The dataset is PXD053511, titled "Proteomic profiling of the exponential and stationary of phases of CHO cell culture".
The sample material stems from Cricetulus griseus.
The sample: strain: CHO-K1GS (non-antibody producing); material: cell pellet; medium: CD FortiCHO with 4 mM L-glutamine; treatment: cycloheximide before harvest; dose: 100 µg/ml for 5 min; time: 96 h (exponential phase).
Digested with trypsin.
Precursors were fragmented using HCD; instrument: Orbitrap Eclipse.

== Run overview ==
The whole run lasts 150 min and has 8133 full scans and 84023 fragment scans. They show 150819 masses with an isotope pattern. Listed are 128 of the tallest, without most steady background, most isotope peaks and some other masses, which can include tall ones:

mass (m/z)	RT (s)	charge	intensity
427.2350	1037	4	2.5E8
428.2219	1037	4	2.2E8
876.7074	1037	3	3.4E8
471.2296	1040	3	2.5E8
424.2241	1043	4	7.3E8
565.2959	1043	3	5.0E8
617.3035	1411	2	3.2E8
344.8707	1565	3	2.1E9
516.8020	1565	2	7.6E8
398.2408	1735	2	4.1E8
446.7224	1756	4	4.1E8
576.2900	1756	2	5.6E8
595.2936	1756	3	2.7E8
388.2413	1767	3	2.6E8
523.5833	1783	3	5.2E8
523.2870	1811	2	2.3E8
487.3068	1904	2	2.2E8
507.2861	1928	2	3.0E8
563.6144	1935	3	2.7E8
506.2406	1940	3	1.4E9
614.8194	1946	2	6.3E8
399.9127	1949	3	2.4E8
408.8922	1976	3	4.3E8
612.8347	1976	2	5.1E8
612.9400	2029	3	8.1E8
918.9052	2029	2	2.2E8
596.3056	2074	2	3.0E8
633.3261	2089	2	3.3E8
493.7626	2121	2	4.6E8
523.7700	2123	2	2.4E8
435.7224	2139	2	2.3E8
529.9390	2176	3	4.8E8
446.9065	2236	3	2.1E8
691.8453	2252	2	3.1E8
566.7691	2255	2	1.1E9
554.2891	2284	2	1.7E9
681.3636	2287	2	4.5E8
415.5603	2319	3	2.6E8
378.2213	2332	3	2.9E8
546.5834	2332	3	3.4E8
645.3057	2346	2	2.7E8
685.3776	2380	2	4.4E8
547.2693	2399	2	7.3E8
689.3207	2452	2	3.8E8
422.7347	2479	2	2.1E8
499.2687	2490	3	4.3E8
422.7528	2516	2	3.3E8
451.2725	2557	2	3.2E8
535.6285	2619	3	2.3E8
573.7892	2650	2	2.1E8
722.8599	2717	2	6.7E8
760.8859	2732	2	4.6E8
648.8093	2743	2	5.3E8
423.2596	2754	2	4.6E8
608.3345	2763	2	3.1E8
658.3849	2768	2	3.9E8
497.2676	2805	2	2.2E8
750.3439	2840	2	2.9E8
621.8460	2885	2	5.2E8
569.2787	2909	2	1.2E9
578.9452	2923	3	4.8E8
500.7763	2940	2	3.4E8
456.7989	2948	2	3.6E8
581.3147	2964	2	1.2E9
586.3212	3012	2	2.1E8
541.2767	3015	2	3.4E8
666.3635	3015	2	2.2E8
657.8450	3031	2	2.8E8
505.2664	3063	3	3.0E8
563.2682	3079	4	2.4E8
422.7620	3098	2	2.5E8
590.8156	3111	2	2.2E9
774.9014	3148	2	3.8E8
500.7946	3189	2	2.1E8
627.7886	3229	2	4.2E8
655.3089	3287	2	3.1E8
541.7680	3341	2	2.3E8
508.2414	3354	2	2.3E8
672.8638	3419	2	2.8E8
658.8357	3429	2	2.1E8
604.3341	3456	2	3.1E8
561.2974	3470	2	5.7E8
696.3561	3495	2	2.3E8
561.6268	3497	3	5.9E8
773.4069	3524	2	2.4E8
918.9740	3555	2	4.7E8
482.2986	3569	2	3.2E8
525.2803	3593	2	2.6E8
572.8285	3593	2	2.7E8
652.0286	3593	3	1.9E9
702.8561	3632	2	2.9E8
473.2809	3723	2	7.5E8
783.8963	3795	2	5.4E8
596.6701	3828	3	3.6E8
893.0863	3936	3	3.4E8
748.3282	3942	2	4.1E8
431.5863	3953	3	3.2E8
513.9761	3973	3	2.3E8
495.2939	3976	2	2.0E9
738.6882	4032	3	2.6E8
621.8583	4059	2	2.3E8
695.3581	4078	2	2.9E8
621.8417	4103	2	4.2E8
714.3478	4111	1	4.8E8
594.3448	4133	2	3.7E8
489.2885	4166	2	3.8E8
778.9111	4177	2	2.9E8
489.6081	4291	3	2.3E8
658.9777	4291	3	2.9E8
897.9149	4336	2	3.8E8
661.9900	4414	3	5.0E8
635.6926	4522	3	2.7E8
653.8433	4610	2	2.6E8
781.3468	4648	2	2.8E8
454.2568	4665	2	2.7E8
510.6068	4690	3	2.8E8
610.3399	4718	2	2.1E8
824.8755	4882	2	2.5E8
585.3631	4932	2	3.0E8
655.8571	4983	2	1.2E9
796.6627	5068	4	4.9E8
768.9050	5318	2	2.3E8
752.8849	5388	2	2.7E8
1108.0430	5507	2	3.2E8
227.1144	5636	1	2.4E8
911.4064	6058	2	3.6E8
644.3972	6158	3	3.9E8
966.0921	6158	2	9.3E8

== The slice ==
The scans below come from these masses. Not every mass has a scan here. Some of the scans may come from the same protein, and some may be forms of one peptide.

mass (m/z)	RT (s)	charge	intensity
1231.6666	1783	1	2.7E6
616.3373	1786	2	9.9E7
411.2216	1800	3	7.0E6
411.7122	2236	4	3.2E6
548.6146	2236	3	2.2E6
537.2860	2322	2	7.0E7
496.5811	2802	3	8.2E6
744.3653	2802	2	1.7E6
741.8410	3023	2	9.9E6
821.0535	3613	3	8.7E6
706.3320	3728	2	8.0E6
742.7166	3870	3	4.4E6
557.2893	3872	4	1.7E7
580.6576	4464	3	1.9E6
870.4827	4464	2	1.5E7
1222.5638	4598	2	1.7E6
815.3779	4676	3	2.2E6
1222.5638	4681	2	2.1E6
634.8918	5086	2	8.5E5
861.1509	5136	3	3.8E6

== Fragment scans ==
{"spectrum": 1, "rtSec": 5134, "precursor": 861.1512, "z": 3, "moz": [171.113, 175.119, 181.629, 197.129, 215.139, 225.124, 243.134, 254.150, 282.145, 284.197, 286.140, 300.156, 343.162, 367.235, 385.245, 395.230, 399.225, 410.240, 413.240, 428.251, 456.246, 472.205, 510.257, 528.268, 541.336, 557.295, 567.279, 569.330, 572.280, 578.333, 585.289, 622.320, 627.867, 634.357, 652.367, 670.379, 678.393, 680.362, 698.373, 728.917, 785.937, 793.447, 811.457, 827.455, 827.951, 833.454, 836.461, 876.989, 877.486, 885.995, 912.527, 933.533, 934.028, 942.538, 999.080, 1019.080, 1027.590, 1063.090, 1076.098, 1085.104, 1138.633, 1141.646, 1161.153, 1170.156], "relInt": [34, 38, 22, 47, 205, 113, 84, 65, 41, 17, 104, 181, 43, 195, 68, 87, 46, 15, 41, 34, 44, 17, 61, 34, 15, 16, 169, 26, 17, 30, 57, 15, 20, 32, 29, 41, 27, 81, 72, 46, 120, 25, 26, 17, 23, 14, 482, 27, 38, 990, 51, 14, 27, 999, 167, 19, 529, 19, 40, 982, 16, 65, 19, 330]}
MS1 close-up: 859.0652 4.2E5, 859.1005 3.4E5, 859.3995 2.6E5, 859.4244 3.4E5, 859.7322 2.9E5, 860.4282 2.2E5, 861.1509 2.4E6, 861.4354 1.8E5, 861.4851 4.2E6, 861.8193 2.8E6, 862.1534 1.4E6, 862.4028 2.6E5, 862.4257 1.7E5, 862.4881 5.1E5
Best candidate: ELGIDGLIVTNTTVSRPTGLQGALR
Confidence: 99%
Assignments: y18^2 (942.538) | y17^2 (885.995) | y21^2 (1085.104) | y20^2 (1027.590) | y16^2 (836.461) | y23^2 (1170.156) | a2 (215.139) | b3 (300.156) | b6-H2O (567.279) | y19^2 (999.080) | y15^2 (785.937) | b2-H2O (225.124) | int GID (286.140) | b4-H2O (395.230) | b2 (243.134) | b7-H2O (680.362) | b7 (698.373) | a4 (385.245) | y22^2 (1141.646) | b5-H2O (510.257) | b6 (585.289) | y9 (912.527) | int LGID (399.225) | y14^2 (728.917) | int GIDG (343.162) | b4 (413.240) | b3-H2O (282.145) | a7 (670.379) | y21-H2O^2 (1076.098) | y17-NH3^2 (877.486) | y1 (175.119) | int LG (171.113) | b5 (528.268) | int IVTN (428.251) | y11^2 (578.333) | y17-H2O^2 (876.989) | y13^2 (678.393) | y18-NH3^2 (934.028) | y11-H2O^2 (569.330) | b8 (811.457) | b8-H2O (793.447) | y16-NH3^2 (827.951) | y12^2 (627.867) | y20-NH3^2 (1019.080) | y23-H2O^2 (1161.153) | y16-H2O^2 (827.455) | int LGI (284.197) | a6 (557.295) | y11-NH3 (1138.633) | y18-H2O^2 (933.533)

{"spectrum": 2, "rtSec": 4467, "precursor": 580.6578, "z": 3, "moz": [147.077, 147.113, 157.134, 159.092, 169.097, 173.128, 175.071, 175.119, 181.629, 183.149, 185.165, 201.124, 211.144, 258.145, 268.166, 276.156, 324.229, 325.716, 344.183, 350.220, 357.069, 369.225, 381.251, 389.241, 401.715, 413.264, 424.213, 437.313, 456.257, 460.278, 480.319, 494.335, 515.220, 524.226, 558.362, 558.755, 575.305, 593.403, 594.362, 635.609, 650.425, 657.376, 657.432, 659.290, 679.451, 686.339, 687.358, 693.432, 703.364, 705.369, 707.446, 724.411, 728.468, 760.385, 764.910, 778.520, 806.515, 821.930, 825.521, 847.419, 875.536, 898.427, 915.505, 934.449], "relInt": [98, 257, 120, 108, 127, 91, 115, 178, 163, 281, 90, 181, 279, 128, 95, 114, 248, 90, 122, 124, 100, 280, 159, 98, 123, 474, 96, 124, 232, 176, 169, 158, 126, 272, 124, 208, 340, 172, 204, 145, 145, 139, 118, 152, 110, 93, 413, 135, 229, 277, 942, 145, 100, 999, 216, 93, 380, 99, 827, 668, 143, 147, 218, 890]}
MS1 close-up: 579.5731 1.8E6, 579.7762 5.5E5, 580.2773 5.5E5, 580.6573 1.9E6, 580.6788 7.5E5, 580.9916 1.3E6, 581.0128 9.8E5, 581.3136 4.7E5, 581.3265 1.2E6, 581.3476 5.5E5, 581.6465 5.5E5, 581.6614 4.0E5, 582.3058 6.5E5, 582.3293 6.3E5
Best candidate: IPIIGVGGVSSGQDALEK
Confidence: 98%
Assignments: y7 (760.385) | b8 (707.446) | y9 (934.449) | y8 (847.419) | b9 (806.515) | y5 (575.305) | a2 (183.149) | b2 (211.144) | y1 (147.113) | b3 (324.229) | y6 (703.364) | y4 (460.278) | b6 (593.403) | int PIIGV (480.319) | int PIIG (381.251) | b5 (494.335) | b7 (650.425) | b10-H2O (875.536) | y2-H2O (258.145) | b4 (437.313) | int SS (175.071) | y2 (276.156) | a8 (679.451) | int SS-CO (147.077) | y3 (389.241) | y8^2 (424.213) | a9 (778.520) | y6-NH3 (686.339)
Probably mixed in: VHLPNGSPIPAVLLANK, 3+, precursor 580.68. Ions: b3 (350.220) | y5 (558.362) | y6 (657.432) | b7 (705.369) | y7 (728.468) | y8 (825.521) | b9 (915.505)

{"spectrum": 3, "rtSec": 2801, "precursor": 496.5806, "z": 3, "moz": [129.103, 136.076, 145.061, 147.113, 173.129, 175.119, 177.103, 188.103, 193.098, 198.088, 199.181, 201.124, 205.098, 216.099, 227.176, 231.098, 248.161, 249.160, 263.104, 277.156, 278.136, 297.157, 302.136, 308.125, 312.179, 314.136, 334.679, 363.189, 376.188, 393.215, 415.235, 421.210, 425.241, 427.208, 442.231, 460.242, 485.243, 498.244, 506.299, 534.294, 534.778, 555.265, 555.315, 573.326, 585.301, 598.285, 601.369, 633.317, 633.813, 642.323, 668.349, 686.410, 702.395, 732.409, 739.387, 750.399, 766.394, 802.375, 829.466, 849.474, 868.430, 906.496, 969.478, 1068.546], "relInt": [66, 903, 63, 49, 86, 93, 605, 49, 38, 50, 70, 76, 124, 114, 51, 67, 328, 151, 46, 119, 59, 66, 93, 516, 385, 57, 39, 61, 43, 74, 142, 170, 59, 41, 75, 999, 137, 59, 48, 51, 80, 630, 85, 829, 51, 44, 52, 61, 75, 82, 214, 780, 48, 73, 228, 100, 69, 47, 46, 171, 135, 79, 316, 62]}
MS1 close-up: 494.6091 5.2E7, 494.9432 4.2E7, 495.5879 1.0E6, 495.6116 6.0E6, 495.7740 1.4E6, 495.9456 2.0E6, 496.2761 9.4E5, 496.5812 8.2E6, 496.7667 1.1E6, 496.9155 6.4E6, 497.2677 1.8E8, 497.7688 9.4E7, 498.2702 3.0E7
Best candidate: GFNTVTEAIGADHR
Confidence: 99%
Assignments: y5 (555.265) | a2 (177.103) | y2 (312.179) | y9 (969.478) | y7 (739.387) | y6 (668.349) | y9^2 (485.243) | y8 (868.430) | b2 (205.098) | int TEA (302.136) | y1 (175.119) | y12^2 (642.323) | y10^2 (534.778) | y12-NH3^2 (633.813) | y10 (1068.546) | y12-H2O^2 (633.317) | y5^2 (278.136) | y4 (498.244) | y11^2 (585.301) | b8-H2O (802.375) | y3 (427.208) | y6^2 (334.679)
Probably mixed in: SGYLLPDTK, 2+, precursor 497.27. Ions: b2 (145.061) | y1 (147.113) | y2 (248.161) | b3 (308.125) | y3 (363.189) | b4 (421.210) | y4 (460.242) | b5 (534.294) | y5 (573.326) | y6 (686.410) | y7 (849.474) | y8 (906.496)

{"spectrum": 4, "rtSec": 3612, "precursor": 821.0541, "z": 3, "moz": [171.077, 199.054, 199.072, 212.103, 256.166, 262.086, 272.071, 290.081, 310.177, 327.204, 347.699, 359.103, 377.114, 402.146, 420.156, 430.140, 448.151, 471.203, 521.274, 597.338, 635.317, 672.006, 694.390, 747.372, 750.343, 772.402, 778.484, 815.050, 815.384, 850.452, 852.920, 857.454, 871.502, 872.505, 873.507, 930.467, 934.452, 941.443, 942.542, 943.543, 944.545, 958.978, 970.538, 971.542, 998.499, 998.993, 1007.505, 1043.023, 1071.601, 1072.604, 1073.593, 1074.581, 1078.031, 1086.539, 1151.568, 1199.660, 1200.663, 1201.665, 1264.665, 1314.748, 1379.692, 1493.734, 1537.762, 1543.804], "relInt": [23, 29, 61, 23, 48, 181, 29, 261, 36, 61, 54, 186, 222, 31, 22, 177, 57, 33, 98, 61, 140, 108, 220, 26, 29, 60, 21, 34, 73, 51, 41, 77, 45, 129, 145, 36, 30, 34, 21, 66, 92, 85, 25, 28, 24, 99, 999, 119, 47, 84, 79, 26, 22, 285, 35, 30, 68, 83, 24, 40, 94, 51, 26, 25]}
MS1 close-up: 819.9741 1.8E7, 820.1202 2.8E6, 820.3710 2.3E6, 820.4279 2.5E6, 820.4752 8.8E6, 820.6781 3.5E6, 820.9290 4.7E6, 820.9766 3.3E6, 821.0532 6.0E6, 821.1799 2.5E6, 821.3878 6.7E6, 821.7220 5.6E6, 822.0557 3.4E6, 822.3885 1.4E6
Best candidate: C[+57.0215]ESAPGC[+57.0215]GVWQRPLIDNPNYK
Confidence: 99%
Assignments: y17^2 (1007.505) | y19^2 (1086.539) | b2 (290.081) | b3 (377.114) | b3-H2O (359.103) | a2 (262.086) | b4-H2O (430.140) | y5 (635.317) | y18^2 (1043.023) | y17-NH3^2 (998.993) | y4 (521.274) | y16^2 (958.978) | precursor-NH3^3 (815.384) | y12^2 (772.402) | b4 (448.151) | y14^2 (850.452) | y2 (310.177) | y15^2 (930.467) | precursor-H2O^3 (815.050) | int PGC[+57.0215]GV (471.203) | y6 (750.343) | b2-H2O (272.071) | y12 (1543.804) | y17-H2O^2 (998.499) | int NP (212.103) | y19-NH3^2 (1078.031) | a4 (420.156)
Probably mixed in: AALALQQAPSQVAITR, 2+, precursor 819.47. Ions: b3 (256.166) | b4 (327.204) | y8 (871.502) | y9 (942.542)

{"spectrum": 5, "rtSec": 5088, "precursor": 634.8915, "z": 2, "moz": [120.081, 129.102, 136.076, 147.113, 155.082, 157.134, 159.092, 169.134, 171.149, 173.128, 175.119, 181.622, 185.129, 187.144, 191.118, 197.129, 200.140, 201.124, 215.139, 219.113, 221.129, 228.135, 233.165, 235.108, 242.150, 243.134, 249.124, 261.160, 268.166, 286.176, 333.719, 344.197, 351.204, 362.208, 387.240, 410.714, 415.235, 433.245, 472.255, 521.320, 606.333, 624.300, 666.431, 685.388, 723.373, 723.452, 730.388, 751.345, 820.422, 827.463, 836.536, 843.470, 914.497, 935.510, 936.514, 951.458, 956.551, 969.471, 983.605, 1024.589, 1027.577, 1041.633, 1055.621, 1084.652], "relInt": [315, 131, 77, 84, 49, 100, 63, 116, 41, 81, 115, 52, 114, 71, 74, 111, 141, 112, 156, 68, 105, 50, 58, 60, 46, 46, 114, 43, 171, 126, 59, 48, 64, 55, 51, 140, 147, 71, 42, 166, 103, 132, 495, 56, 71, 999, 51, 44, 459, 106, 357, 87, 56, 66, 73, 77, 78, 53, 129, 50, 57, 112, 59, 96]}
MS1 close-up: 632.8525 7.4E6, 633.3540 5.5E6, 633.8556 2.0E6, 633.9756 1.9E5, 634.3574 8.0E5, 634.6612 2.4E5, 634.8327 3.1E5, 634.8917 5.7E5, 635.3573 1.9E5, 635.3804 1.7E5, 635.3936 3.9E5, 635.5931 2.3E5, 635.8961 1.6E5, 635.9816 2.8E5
Best candidate: ALTFLGPPVVVR
Confidence: 99%
Assignments: y7 (723.452) | y6 (666.431) | y8 (836.536) | Imm-F (120.081) | b3-H2O (268.166) | int LT (215.139) | b4-H2O (415.235) | y9 (983.605) | b3 (286.176) | int PV-CO (169.134) | y1 (175.119) | b2 (185.129) | int TF (249.124) | int PV (197.129) | int TF-CO (221.129) | a2 (157.134) | y10 (1084.652) | int LT-CO (187.144) | b4 (433.245) | int GPPV (351.204) | y6^2 (333.719) | int FL-CO (233.165) | int LTF (362.208) | int GP (155.082) | int LTF-H2O (344.197) | int FL (261.160)

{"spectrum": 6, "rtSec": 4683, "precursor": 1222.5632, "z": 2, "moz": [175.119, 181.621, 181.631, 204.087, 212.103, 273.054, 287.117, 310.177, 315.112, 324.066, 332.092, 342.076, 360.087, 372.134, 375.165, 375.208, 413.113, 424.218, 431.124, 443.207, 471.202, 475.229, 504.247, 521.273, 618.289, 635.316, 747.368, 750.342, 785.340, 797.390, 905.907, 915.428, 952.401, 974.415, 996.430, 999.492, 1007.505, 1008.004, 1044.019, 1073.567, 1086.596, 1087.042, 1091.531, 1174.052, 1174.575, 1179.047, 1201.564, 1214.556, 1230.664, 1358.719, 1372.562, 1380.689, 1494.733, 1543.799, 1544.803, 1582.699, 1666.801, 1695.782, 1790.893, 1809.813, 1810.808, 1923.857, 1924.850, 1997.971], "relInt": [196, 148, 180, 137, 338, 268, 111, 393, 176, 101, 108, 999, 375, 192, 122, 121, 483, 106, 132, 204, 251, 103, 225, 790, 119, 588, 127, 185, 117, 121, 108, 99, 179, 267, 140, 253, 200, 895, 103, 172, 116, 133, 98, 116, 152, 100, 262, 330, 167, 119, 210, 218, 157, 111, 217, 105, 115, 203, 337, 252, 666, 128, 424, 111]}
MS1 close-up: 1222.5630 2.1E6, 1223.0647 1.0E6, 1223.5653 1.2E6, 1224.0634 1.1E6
Compared with scan 4, this peptide measures about 17.03 Da lighter. The peaks in common include that scan's y2, y4, y5, y6, y12 and y17^2. Shifted by that mass: scan 4's b2 to 273.054, b3 to 360.087, b4 to 431.124.
Best candidate: C[+39.9949]ESAPGC[+57.0215]GVWQRPLIDNPNYK
Confidence: 75%
Assignments: b3-H2O (342.076) | y4 (521.273) | y5 (635.316) | b4-H2O (413.113) | y2 (310.177) | b3 (360.087) | b2 (273.054) | b16 (1809.813) | int PGC[+57.0215]GV (471.202) | y4-NH3 (504.247) | y17^2 (1007.505) | int PGC[+57.0215]G (372.134) | y6 (750.342) | int PGC[+57.0215] (315.112) | y9 (1073.567) | b4 (431.124) | b17 (1923.857) | int PNY (375.165) | y5-NH3 (618.289) | y12 (1543.799) | a3 (332.092) | y3 (424.218)

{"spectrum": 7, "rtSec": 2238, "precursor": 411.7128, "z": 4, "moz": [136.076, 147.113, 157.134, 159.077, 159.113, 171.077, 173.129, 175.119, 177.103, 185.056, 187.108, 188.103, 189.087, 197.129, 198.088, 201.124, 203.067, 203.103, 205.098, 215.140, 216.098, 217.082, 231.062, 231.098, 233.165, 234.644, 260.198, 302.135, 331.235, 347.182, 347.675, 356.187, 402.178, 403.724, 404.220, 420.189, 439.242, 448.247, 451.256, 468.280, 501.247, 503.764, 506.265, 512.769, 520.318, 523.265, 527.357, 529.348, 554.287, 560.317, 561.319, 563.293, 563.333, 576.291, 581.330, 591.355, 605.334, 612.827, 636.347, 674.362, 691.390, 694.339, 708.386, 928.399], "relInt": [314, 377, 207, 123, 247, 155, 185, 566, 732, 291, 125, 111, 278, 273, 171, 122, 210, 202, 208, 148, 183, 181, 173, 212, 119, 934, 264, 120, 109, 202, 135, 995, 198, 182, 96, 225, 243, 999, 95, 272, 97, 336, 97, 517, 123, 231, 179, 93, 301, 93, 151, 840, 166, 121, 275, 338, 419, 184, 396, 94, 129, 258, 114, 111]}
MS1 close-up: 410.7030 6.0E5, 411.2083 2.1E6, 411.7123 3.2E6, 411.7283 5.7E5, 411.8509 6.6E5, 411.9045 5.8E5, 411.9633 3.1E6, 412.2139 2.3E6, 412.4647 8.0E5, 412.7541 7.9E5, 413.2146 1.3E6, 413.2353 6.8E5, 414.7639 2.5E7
Compared with scan 3, this peptide measures about 156.10 Da heavier. Shared peaks include that scan's b2 and y1. Shifted by that mass, divided by the ion's charge: scan 3's y2 to 468.280 (y3 here), y5^2 to 356.187 (y6^2 here), y9^2 to 563.293 (y10^2 here), y10^2 to 612.827 (y11^2 here).
Best candidate: GFNTVTEAIGADHRR
Confidence: 99%
Assignments: y8^2 (448.247) | y6^2 (356.187) | y3^2 (234.644) | y10^2 (563.293) | a2 (177.103) | y1 (175.119) | y9^2 (512.769) | y9-H2O^2 (503.764) | y10-H2O^2 (554.287) | y3 (468.280) | y6-NH3 (694.339) | y8-H2O^2 (439.242) | b4 (420.189) | int TE (231.098) | b2 (205.098) | int TE-CO (203.103) | y6-H2O^2 (347.182) | b4-H2O (402.178) | int TV-CO (173.129) | y11^2 (612.827) | int NT (216.098) | y7-H2O^2 (403.724) | int NT-H2O (198.088) | y6-NH3^2 (347.675) | int TV (201.124) | int TEA (302.135) | int NT-CO (188.103) | b5-H2O (501.247) | y7-NH3^2 (404.220) | y3-NH3 (451.256)

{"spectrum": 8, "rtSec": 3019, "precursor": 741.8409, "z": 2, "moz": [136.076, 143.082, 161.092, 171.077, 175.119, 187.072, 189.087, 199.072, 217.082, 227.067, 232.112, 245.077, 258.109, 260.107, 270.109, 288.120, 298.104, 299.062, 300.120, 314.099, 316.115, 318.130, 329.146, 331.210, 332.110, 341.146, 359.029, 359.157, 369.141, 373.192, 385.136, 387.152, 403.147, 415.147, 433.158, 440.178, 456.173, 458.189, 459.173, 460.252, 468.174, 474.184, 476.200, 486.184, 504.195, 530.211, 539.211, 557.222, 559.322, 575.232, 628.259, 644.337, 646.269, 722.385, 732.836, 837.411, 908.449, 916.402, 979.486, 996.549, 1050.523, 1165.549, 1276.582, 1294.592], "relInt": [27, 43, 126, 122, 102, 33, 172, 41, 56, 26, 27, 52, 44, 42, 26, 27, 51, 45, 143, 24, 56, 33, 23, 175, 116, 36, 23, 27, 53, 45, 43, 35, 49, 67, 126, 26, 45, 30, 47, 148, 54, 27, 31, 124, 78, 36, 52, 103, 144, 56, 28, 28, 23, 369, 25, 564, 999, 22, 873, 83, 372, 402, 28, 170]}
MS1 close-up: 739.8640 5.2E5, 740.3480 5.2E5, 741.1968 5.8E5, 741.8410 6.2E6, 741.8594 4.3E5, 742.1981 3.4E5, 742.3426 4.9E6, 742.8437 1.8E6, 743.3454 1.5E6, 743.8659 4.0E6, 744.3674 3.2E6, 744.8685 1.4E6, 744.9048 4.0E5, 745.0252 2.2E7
Best candidate: TSEDAAADYVEGVR
Confidence: 99%
Assignments: y8 (908.449) | y9 (979.486) | y7 (837.411) | y11 (1165.549) | y10 (1050.523) | y6 (722.385) | y3 (331.210) | b2 (189.087) | y12 (1294.592) | y4 (460.252) | y5 (559.322) | b3-H2O (300.120) | a2 (161.092) | b4 (433.158) | b5-H2O (486.184) | b2-H2O (171.077) | int SED (332.110) | b6-H2O (557.222) | y1 (175.119) | b5 (504.195) | b4-H2O (415.147) | int EDA (316.115) | b6 (575.232) | int SE (217.082) | int ED (245.077) | int EDA-H2O (298.104) | int SEDA (403.147) | int DAA (258.109) | int AA (143.082) | int SE-H2O (199.072) | int EDAA (387.152) | b3 (318.130) | int DA (187.072) | a5 (476.200) | y12-H2O (1276.582) | b7-H2O (628.259) | Imm-Y (136.076) | int ED-H2O (227.067) | precursor-H2O^2 (732.836) | int SED-H2O (314.099) | b7 (646.269) | int DAAA (329.146)

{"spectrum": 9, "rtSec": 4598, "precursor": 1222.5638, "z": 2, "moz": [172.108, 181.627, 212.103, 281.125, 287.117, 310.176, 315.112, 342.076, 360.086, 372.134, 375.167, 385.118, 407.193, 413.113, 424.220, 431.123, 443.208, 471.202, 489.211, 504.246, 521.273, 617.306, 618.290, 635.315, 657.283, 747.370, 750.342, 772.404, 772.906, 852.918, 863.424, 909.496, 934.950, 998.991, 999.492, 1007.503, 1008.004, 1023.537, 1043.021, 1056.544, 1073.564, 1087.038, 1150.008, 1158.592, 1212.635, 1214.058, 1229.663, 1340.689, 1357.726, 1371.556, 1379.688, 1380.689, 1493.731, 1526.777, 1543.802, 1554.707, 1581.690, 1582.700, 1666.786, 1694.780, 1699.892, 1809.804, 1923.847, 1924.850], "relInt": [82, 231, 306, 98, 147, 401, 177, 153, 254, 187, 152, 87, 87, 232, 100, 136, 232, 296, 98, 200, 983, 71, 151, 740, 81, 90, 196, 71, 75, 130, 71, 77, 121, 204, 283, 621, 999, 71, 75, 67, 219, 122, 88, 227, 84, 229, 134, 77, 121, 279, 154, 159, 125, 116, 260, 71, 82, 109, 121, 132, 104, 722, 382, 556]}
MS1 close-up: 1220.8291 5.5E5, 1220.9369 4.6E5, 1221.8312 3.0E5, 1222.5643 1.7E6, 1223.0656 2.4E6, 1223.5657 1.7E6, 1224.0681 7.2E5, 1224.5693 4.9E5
Relative to scan 4, this peptide measures about 17.03 Da lighter. The peaks in common include that scan's y2, y4, y5, y6, y12, y12^2, y17^2 and y18^2. Moved by the same mass: scan 4's b3 to 360.086, b4 to 431.123.
Best candidate: C[+39.9949]ESAPGC[+57.0215]GVWQRPLIDNPNYK
Confidence: 70%
Assignments: y17^2 iso1 (1008.004) | y4 (521.273) | y5 (635.315) | b16 (1809.804) | y17^2 (1007.503) | b17 iso1 (1924.850) | y2 (310.176) | b17 (1923.847) | int NP (212.103) | int PGC[+57.0215]GV (471.202) | y17-NH3^2 iso1 (999.492) | b12 (1371.556) | y12 (1543.802) | b3 (360.086) | b4-H2O (413.113) | precursor-NH3^2 (1214.058) | y9 (1073.564) | y17-NH3^2 (998.991) | y4-NH3 (504.246) | y6 (750.342) | int PGC[+57.0215]G (372.134) | int PGC[+57.0215] (315.112) | b3-H2O (342.076) | int PNY (375.167) | y5-NH3 (618.290) | b4 (431.123) | y10 (1229.663) | b15 (1694.780) | y11 (1357.726) | a15 (1666.786) | y12-NH3 (1526.777) | b14 iso1 (1582.700) | y14 (1699.892) | y3 (424.220) | int NPNY (489.211) | y3-NH3 (407.193) | y10-NH3 (1212.635) | b14 (1581.690) | int PGC[+57.0215]GVW (657.283) | y11-NH3 (1340.689) | y18^2 (1043.021) | y12^2 iso1 (772.906) | y12^2 (772.404) | y7 (863.424) | y9-NH3 (1056.544)

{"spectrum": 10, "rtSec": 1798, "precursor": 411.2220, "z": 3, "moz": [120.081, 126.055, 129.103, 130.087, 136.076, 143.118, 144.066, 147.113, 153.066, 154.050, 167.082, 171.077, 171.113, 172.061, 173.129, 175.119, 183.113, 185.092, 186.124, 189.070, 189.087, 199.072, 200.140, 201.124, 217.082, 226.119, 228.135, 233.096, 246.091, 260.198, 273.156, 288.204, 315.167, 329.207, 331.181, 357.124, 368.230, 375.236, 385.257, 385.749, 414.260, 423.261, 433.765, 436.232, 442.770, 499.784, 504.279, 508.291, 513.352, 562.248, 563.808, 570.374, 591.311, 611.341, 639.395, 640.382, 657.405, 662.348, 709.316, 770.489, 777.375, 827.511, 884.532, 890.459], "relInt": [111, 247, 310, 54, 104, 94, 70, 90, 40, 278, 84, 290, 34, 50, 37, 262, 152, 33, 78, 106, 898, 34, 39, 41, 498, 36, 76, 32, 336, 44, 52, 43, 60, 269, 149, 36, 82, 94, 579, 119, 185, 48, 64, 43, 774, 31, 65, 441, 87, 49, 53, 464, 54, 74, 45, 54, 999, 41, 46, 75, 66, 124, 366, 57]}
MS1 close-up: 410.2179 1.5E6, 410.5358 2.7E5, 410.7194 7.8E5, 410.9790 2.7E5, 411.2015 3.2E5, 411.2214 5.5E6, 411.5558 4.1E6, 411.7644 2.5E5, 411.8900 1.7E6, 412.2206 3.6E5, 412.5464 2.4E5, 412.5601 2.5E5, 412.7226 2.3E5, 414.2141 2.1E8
Best candidate: SEMGGLSGKPLR
Confidence: 99%
Assignments: y6 (657.405) | a2 (189.087) | y9^2 (442.770) | y3 (385.257) | b2 (217.082) | y5 (570.374) | y10^2 (508.291) | y9 (884.532) | int MGG (246.091) | y6^2 (329.207) | y1 (175.119) | y8^2 (414.260) | int LS-H2O (183.113) | y8 (827.511) | y7^2 (385.749) | int MG (189.070) | int GL-CO (143.118) | y4 (513.352) | y3-NH3 (368.230) | int GK (186.124) | int GGL (228.135) | y7 (770.489) | y9-H2O^2 (433.765) | int GGLS (315.167) | y6-NH3 (640.382) | y11-H2O^2 (563.808) | int SGK (273.156) | y6-H2O (639.395) | y2 (288.204) | int LS (201.124) | int LS-CO (173.129) | b2-H2O (199.072) | int GL (171.113)
Probably mixed in: VDKLDASESLR, 3+, precursor 411.56. Ions: y3 (375.236) | y4 (504.279) | y5 (591.311) | y6 (662.348) | y7 (777.375) | y8 (890.459)

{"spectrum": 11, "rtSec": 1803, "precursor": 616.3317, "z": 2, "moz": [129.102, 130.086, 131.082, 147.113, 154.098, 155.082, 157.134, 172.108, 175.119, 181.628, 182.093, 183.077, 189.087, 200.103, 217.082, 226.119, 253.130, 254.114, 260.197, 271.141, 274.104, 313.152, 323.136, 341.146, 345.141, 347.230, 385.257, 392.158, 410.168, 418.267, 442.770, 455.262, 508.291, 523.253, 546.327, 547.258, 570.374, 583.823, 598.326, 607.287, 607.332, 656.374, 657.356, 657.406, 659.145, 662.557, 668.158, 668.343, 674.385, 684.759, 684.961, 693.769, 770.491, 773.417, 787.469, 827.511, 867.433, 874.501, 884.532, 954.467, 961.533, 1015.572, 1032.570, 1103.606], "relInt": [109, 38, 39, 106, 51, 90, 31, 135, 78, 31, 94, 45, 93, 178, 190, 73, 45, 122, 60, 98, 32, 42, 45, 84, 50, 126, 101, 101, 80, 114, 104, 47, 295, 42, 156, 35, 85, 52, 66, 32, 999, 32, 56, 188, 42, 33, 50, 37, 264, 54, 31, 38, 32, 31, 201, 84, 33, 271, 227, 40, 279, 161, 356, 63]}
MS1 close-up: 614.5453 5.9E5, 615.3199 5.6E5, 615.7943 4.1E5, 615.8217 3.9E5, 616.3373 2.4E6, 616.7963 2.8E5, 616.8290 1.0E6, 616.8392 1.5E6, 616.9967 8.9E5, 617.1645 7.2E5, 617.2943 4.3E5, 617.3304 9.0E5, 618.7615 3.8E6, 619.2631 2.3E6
Same neutral mass as scan 10, at another charge and at about the same time. The peaks in common include that scan's y3, y5, y6, y7, y8, y9, y9^2 and y10^2.
Best candidate: SEMGGLSGKPLR
Confidence: 95%
Assignments: y10^2 (508.291) | y9 (884.532) | b2 (217.082) | y6 (657.406) | y10 (1015.572) | y9^2 (442.770) | y3 (385.257) | a2 (189.087) | y5 (570.374) | y8 (827.511) | y1 (175.119) | y7 (770.491)
Probably mixed in: QAASSLQQASLK, 2+, precursor 616.34. Ions: y1 (147.113) | b2 (200.103) | y2 (260.197) | b3 (271.141) | y3 (347.230) | y4 (418.267) | y5 (546.327) | y6 (674.385) | y7 (787.469) | y8 (874.501) | y9 (961.533) | y10 (1032.570) | y11 (1103.606)

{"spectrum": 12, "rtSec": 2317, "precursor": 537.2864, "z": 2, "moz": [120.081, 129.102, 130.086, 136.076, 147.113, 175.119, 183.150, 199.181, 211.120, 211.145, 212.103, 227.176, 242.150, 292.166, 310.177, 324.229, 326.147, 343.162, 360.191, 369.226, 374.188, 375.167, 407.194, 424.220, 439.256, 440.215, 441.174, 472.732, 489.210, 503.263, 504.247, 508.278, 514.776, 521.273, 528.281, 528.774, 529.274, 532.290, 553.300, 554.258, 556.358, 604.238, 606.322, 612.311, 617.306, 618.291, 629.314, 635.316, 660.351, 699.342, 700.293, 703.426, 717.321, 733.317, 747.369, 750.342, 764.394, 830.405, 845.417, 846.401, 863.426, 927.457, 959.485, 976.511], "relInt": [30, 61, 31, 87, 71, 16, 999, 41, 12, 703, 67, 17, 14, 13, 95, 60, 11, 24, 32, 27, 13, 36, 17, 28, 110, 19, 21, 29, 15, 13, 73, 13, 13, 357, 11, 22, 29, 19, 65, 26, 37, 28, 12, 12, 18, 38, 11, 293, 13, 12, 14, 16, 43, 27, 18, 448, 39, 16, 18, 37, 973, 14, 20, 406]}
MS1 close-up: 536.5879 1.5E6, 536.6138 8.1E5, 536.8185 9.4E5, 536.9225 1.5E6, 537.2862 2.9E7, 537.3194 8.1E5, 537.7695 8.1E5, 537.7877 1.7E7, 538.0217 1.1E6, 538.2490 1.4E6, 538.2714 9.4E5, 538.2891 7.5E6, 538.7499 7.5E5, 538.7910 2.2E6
Compared with scan 4, the neutral mass is about 1387.58 Da lighter. Shared peaks include that scan's y2, y4, y5 and y6.
Best candidate: PLIDNPNYK
Confidence: 99%
Assignments: a2 (183.150) | y7 (863.426) | b2 (211.145) | y6 (750.342) | y8 (976.511) | y4 (521.273) | y5 (635.316) | b4 (439.256) | y2 (310.177) | Imm-Y (136.076) | y4-NH3 (504.247) | y1 (147.113) | int NP (212.103) | b5 (553.300) | y1-H2O (129.102) | b3 (324.229) | int LI-CO (199.181) | b7 (764.394) | y5-NH3 (618.291) | y7-NH3 (846.401) | int PNY (375.167) | y1-NH3 (130.086) | precursor-NH3^2 iso1 (529.274) | y3 (424.220) | y6-NH3 (733.317) | int IDN (343.162) | precursor-NH3^2 (528.774) | int DNPN (441.174) | y8-NH3 (959.485) | int IDNP (440.215) | b7-NH3 (747.369) | y7-H2O (845.417) | int LI (227.176) | y3-NH3 (407.194) | int NPNY (489.210) | b8 (927.457) | y4-H2O (503.263) | y2-H2O (292.166) | precursor-H2O^2 (528.281) | int NPN (326.147)

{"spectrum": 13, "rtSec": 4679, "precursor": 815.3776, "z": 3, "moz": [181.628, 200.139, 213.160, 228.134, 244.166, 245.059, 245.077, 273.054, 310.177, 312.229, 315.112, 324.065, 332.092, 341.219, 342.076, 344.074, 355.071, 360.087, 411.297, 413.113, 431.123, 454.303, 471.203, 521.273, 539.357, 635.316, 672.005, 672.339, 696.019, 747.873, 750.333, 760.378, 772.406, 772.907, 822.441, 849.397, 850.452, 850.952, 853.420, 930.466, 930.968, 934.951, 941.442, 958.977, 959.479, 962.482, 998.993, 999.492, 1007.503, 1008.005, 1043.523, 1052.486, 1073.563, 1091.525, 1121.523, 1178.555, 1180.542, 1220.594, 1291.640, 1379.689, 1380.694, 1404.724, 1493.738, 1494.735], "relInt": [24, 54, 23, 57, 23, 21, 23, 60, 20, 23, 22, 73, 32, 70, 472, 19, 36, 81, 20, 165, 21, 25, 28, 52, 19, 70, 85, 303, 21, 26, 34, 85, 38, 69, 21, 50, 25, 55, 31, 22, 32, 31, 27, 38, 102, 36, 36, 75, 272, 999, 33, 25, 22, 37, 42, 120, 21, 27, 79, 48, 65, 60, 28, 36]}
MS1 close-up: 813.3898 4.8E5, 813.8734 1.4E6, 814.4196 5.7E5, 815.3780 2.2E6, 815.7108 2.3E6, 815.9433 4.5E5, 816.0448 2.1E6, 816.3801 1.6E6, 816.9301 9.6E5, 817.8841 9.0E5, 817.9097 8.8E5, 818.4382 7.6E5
Against scan 4, this peptide measures about 17.03 Da lighter. The peaks in common include scan 4's y2, y4, y5, y12^2, y14^2, y15^2, y16^2 and y17^2. Shifted by that mass: that scan's b2 to 273.054, b3 to 360.087, b4 to 431.123.
Best candidate: C[+39.9949]ESAPGC[+57.0215]GVWQRPLIDNPNYK
Confidence: 75%
Assignments: b3-H2O (342.076) | y17^2 (1007.503) | b4-H2O (413.113) | y8-NH3 (959.479) | b3 (360.087) | y17-NH3^2 iso1 (999.492) | y5 (635.316) | y12^2 iso1 (772.907) | b2 (273.054) | y4 (521.273) | y12^2 (772.406) | y16^2 (958.977) | y17-NH3^2 (998.993) | a3 (332.092) | y15^2 iso1 (930.968) | int PGC[+57.0215]GV (471.203) | y14^2 (850.452) | y9 (1073.563) | y15^2 (930.466) | int PGC[+57.0215] (315.112) | a2 (245.059) | b4 (431.123) | y2 (310.177)

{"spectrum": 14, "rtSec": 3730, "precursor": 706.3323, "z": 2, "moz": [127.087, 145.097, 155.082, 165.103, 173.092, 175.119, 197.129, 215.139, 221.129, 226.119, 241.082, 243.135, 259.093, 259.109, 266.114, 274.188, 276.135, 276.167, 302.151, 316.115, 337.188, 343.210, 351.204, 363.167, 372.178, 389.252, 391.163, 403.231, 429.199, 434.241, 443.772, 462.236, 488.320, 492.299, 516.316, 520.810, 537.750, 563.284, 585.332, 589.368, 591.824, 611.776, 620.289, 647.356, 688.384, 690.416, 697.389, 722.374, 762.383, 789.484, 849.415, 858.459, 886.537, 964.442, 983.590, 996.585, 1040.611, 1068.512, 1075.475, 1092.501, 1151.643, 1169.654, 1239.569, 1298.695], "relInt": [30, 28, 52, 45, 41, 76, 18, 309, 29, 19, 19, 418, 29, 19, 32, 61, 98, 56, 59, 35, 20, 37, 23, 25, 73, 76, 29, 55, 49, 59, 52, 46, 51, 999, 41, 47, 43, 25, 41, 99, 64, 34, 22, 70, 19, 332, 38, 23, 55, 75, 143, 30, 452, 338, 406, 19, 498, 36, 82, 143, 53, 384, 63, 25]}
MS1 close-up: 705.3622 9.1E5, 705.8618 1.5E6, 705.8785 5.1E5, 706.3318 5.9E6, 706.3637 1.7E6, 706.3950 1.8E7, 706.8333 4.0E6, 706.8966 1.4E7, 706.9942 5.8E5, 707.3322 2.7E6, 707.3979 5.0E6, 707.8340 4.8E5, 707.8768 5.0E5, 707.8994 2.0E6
Best candidate: ATFQDSDMLEVR
Confidence: 99%
Assignments: y8 (964.442) | y7 (849.415) | y9 (1092.501) | y9-NH3 (1075.475) | y1 (175.119) | y5 (647.356) | y10 (1239.569) | y2 (274.188) | b3-H2O (302.151) | y6 (762.383) | y3 (403.231) | b2-H2O (155.082) | y9-H2O^2 (537.750) | b2 (173.092) | y4 (516.316) | y10-NH3^2 (611.776) | int FQD (391.163) | a2 (145.097) | y10^2 (620.289)
Probably mixed in: LEEGPPVTTVLTR, 2+, precursor 706.40. Ions: b2 (243.135) | y2 (276.167) | b3 (372.178) | y3 (389.252) | b4 (429.199) | y4 (488.320) | y5 (589.368) | y6 (690.416) | b7 (722.374) | y7 (789.484) | y8 (886.537) | y9 (983.590) | y10 (1040.611) | y11 (1169.654) | y12 (1298.695)

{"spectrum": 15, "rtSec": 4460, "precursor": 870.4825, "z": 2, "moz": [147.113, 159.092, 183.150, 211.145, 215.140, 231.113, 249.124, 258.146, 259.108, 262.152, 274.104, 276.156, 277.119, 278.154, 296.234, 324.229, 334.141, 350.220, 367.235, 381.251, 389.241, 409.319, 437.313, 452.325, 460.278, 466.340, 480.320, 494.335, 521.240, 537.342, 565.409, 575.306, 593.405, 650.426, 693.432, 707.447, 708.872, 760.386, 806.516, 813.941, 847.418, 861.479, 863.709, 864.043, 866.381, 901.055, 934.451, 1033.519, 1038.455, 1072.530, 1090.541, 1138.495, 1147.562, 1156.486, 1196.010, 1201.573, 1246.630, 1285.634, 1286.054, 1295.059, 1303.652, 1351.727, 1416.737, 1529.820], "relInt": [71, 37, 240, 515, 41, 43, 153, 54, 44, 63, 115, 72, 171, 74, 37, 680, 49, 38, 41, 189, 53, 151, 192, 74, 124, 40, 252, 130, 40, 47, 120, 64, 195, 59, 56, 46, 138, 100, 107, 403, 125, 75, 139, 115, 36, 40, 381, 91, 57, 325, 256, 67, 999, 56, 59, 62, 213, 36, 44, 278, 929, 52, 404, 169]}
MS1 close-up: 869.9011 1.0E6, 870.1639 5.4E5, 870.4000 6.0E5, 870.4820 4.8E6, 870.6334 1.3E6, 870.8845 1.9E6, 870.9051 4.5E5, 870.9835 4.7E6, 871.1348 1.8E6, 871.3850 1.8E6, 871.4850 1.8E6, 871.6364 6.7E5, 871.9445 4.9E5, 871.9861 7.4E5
The same neutral mass as scan 2, at another charge and at about the same time. Recurring here: that scan's y1, y2, y3, y4, y5, y7, y8 and y9.
Best candidate: IPIIGVGGVSSGQDALEK
Confidence: 99%
Assignments: y12 (1147.562) | y14 (1303.652) | b3 (324.229) | b2 (211.145) | y15 (1416.737) | y17^2 (813.941) | y9 (934.451) | y11-H2O (1072.530) | y11 (1090.541) | int PIIGV (480.320) | a2 (183.150) | y13 (1246.630) | b6 (593.405) | b4 (437.313) | int PIIG (381.251) | y16 (1529.820) | a4 (409.319) | y15^2 (708.872) | b5 (494.335) | y8 (847.418) | y4 (460.278) | a6 (565.409) | b9 (806.516) | y7 (760.386) | y10 (1033.519) | precursor-H2O^2 (861.479) | y2 (276.156) | y1 (147.113) | y5 (575.306) | b7 (650.426) | y2-H2O (258.146) | y3 (389.241) | b15 (1351.727) | int PIIGVG (537.342) | b8 (707.447) | a5 (466.340) | a3 (296.234) | y14-H2O (1285.634)

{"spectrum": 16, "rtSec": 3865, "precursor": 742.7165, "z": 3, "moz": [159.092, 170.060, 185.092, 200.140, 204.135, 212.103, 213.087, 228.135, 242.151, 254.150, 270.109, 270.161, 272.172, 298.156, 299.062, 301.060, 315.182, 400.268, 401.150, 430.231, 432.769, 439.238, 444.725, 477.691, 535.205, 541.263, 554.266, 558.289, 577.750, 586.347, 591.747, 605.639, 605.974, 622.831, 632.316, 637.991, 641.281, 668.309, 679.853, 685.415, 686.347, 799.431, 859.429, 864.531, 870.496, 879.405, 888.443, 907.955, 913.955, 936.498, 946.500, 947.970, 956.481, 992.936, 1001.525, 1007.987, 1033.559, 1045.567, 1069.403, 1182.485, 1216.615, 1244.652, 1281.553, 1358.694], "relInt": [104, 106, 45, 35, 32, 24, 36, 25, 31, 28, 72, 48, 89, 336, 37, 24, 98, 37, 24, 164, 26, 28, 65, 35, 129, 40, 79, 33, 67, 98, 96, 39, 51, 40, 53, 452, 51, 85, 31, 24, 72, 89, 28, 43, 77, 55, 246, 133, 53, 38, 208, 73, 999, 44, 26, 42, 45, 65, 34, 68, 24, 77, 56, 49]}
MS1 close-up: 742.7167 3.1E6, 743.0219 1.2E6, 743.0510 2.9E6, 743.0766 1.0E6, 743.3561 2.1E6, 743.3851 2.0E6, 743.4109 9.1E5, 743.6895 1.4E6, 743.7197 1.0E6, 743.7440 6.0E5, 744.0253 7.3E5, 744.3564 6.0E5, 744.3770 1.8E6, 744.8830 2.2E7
Best candidate: WKPPMIDNPNYQGVWKPR
Confidence: 99%
Assignments: y16^2 (956.481) | y16^3 (637.991) | b2-NH3 (298.156) | y15^2 (907.955) | Imm-W (159.092) | y4 (586.347) | b2 (315.182) | y2 (272.172) | int PPMIDN (668.309) | int PPMID (554.266) | y7 (870.496) | y10 (1244.652) | y16-NH3^2 (947.970) | y15^3 iso1 (605.974) | y11 (1358.694) | y8 (1033.559) | y10^2 (622.831) | y15^3 (605.639) | y3 (400.268) | y11^2 (679.853) | int PPMI (439.238) | y14^2 (859.429) | y5 (685.415) | int NP (212.103)
Probably mixed in: DPGMSQSHNDLVFLQQPEGK, 3+, precursor 743.02. Ions: y2 (204.135) | b2 (213.087) | b3 (270.109) | b4 (401.150) | y4 (430.231) | y5 (558.289) | y6 (686.347) | y7 (799.431) | y8 (946.500) | y9 (1045.567) | b10 (1069.403) | b11 (1182.485) | b12 (1281.553)

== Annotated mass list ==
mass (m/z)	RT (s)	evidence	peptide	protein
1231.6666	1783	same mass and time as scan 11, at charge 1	SEMGGLSGKPLR	Dhodh
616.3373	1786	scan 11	SEMGGLSGKPLR	Dhodh
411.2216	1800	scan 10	SEMGGLSGKPLR	Dhodh
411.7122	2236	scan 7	GFNTVTEAIGADHRR	Dhodh
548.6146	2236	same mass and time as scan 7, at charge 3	GFNTVTEAIGADHRR	Dhodh
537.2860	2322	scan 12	PLIDNPNYK	Calnexin (A0A061I3K8)
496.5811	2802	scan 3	GFNTVTEAIGADHR	Dhodh
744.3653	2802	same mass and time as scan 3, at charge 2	GFNTVTEAIGADHR	Dhodh
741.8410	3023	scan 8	TSEDAAADYVEGVR	Dhodh
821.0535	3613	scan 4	C[+57.0215]ESAPGC[+57.0215]GVWQRPLIDNPNYK	Calnexin (A0A061I3K8)
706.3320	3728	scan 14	ATFQDSDMLEVR	Dhodh
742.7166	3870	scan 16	WKPPMIDNPNYQGVWKPR	Calnexin (A0A061I3K8)
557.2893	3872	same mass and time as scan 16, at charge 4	WKPPMIDNPNYQGVWKPR	Calnexin (A0A061I3K8)
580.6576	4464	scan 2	IPIIGVGGVSSGQDALEK	Dhodh
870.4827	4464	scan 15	IPIIGVGGVSSGQDALEK	Dhodh
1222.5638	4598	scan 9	C[+39.9949]ESAPGC[+57.0215]GVWQRPLIDNPNYK (uncertain)	Calnexin (A0A061I3K8), if the peptide is right
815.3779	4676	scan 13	C[+39.9949]ESAPGC[+57.0215]GVWQRPLIDNPNYK (uncertain)	Calnexin (A0A061I3K8), if the peptide is right
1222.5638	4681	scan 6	C[+39.9949]ESAPGC[+57.0215]GVWQRPLIDNPNYK (uncertain)	Calnexin (A0A061I3K8), if the peptide is right
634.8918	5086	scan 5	ALTFLGPPVVVR	Dhodh
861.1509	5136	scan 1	ELGIDGLIVTNTTVSRPTGLQGALR	Dhodh

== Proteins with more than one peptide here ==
- Scans 1, 2, 3, 5, 7, 8, 10, 11, 14 and 15: 8 peptides of Dihydroorotate dehydrogenase (quinone), mitochondrial (Dhodh, G3HAH3). These scans cover residues 70-81, 186-199, 273-309, 327-344, 357-368 and 381-395 of its 395 residues.
- Scans 4, 12 and 16: 3 peptides of Calnexin (H671_7g18220, A0A061I3K8). These scans cover residues 361-381 and 384-401 of its 1479 residues. Scans 6, 9 and 13 may belong here too.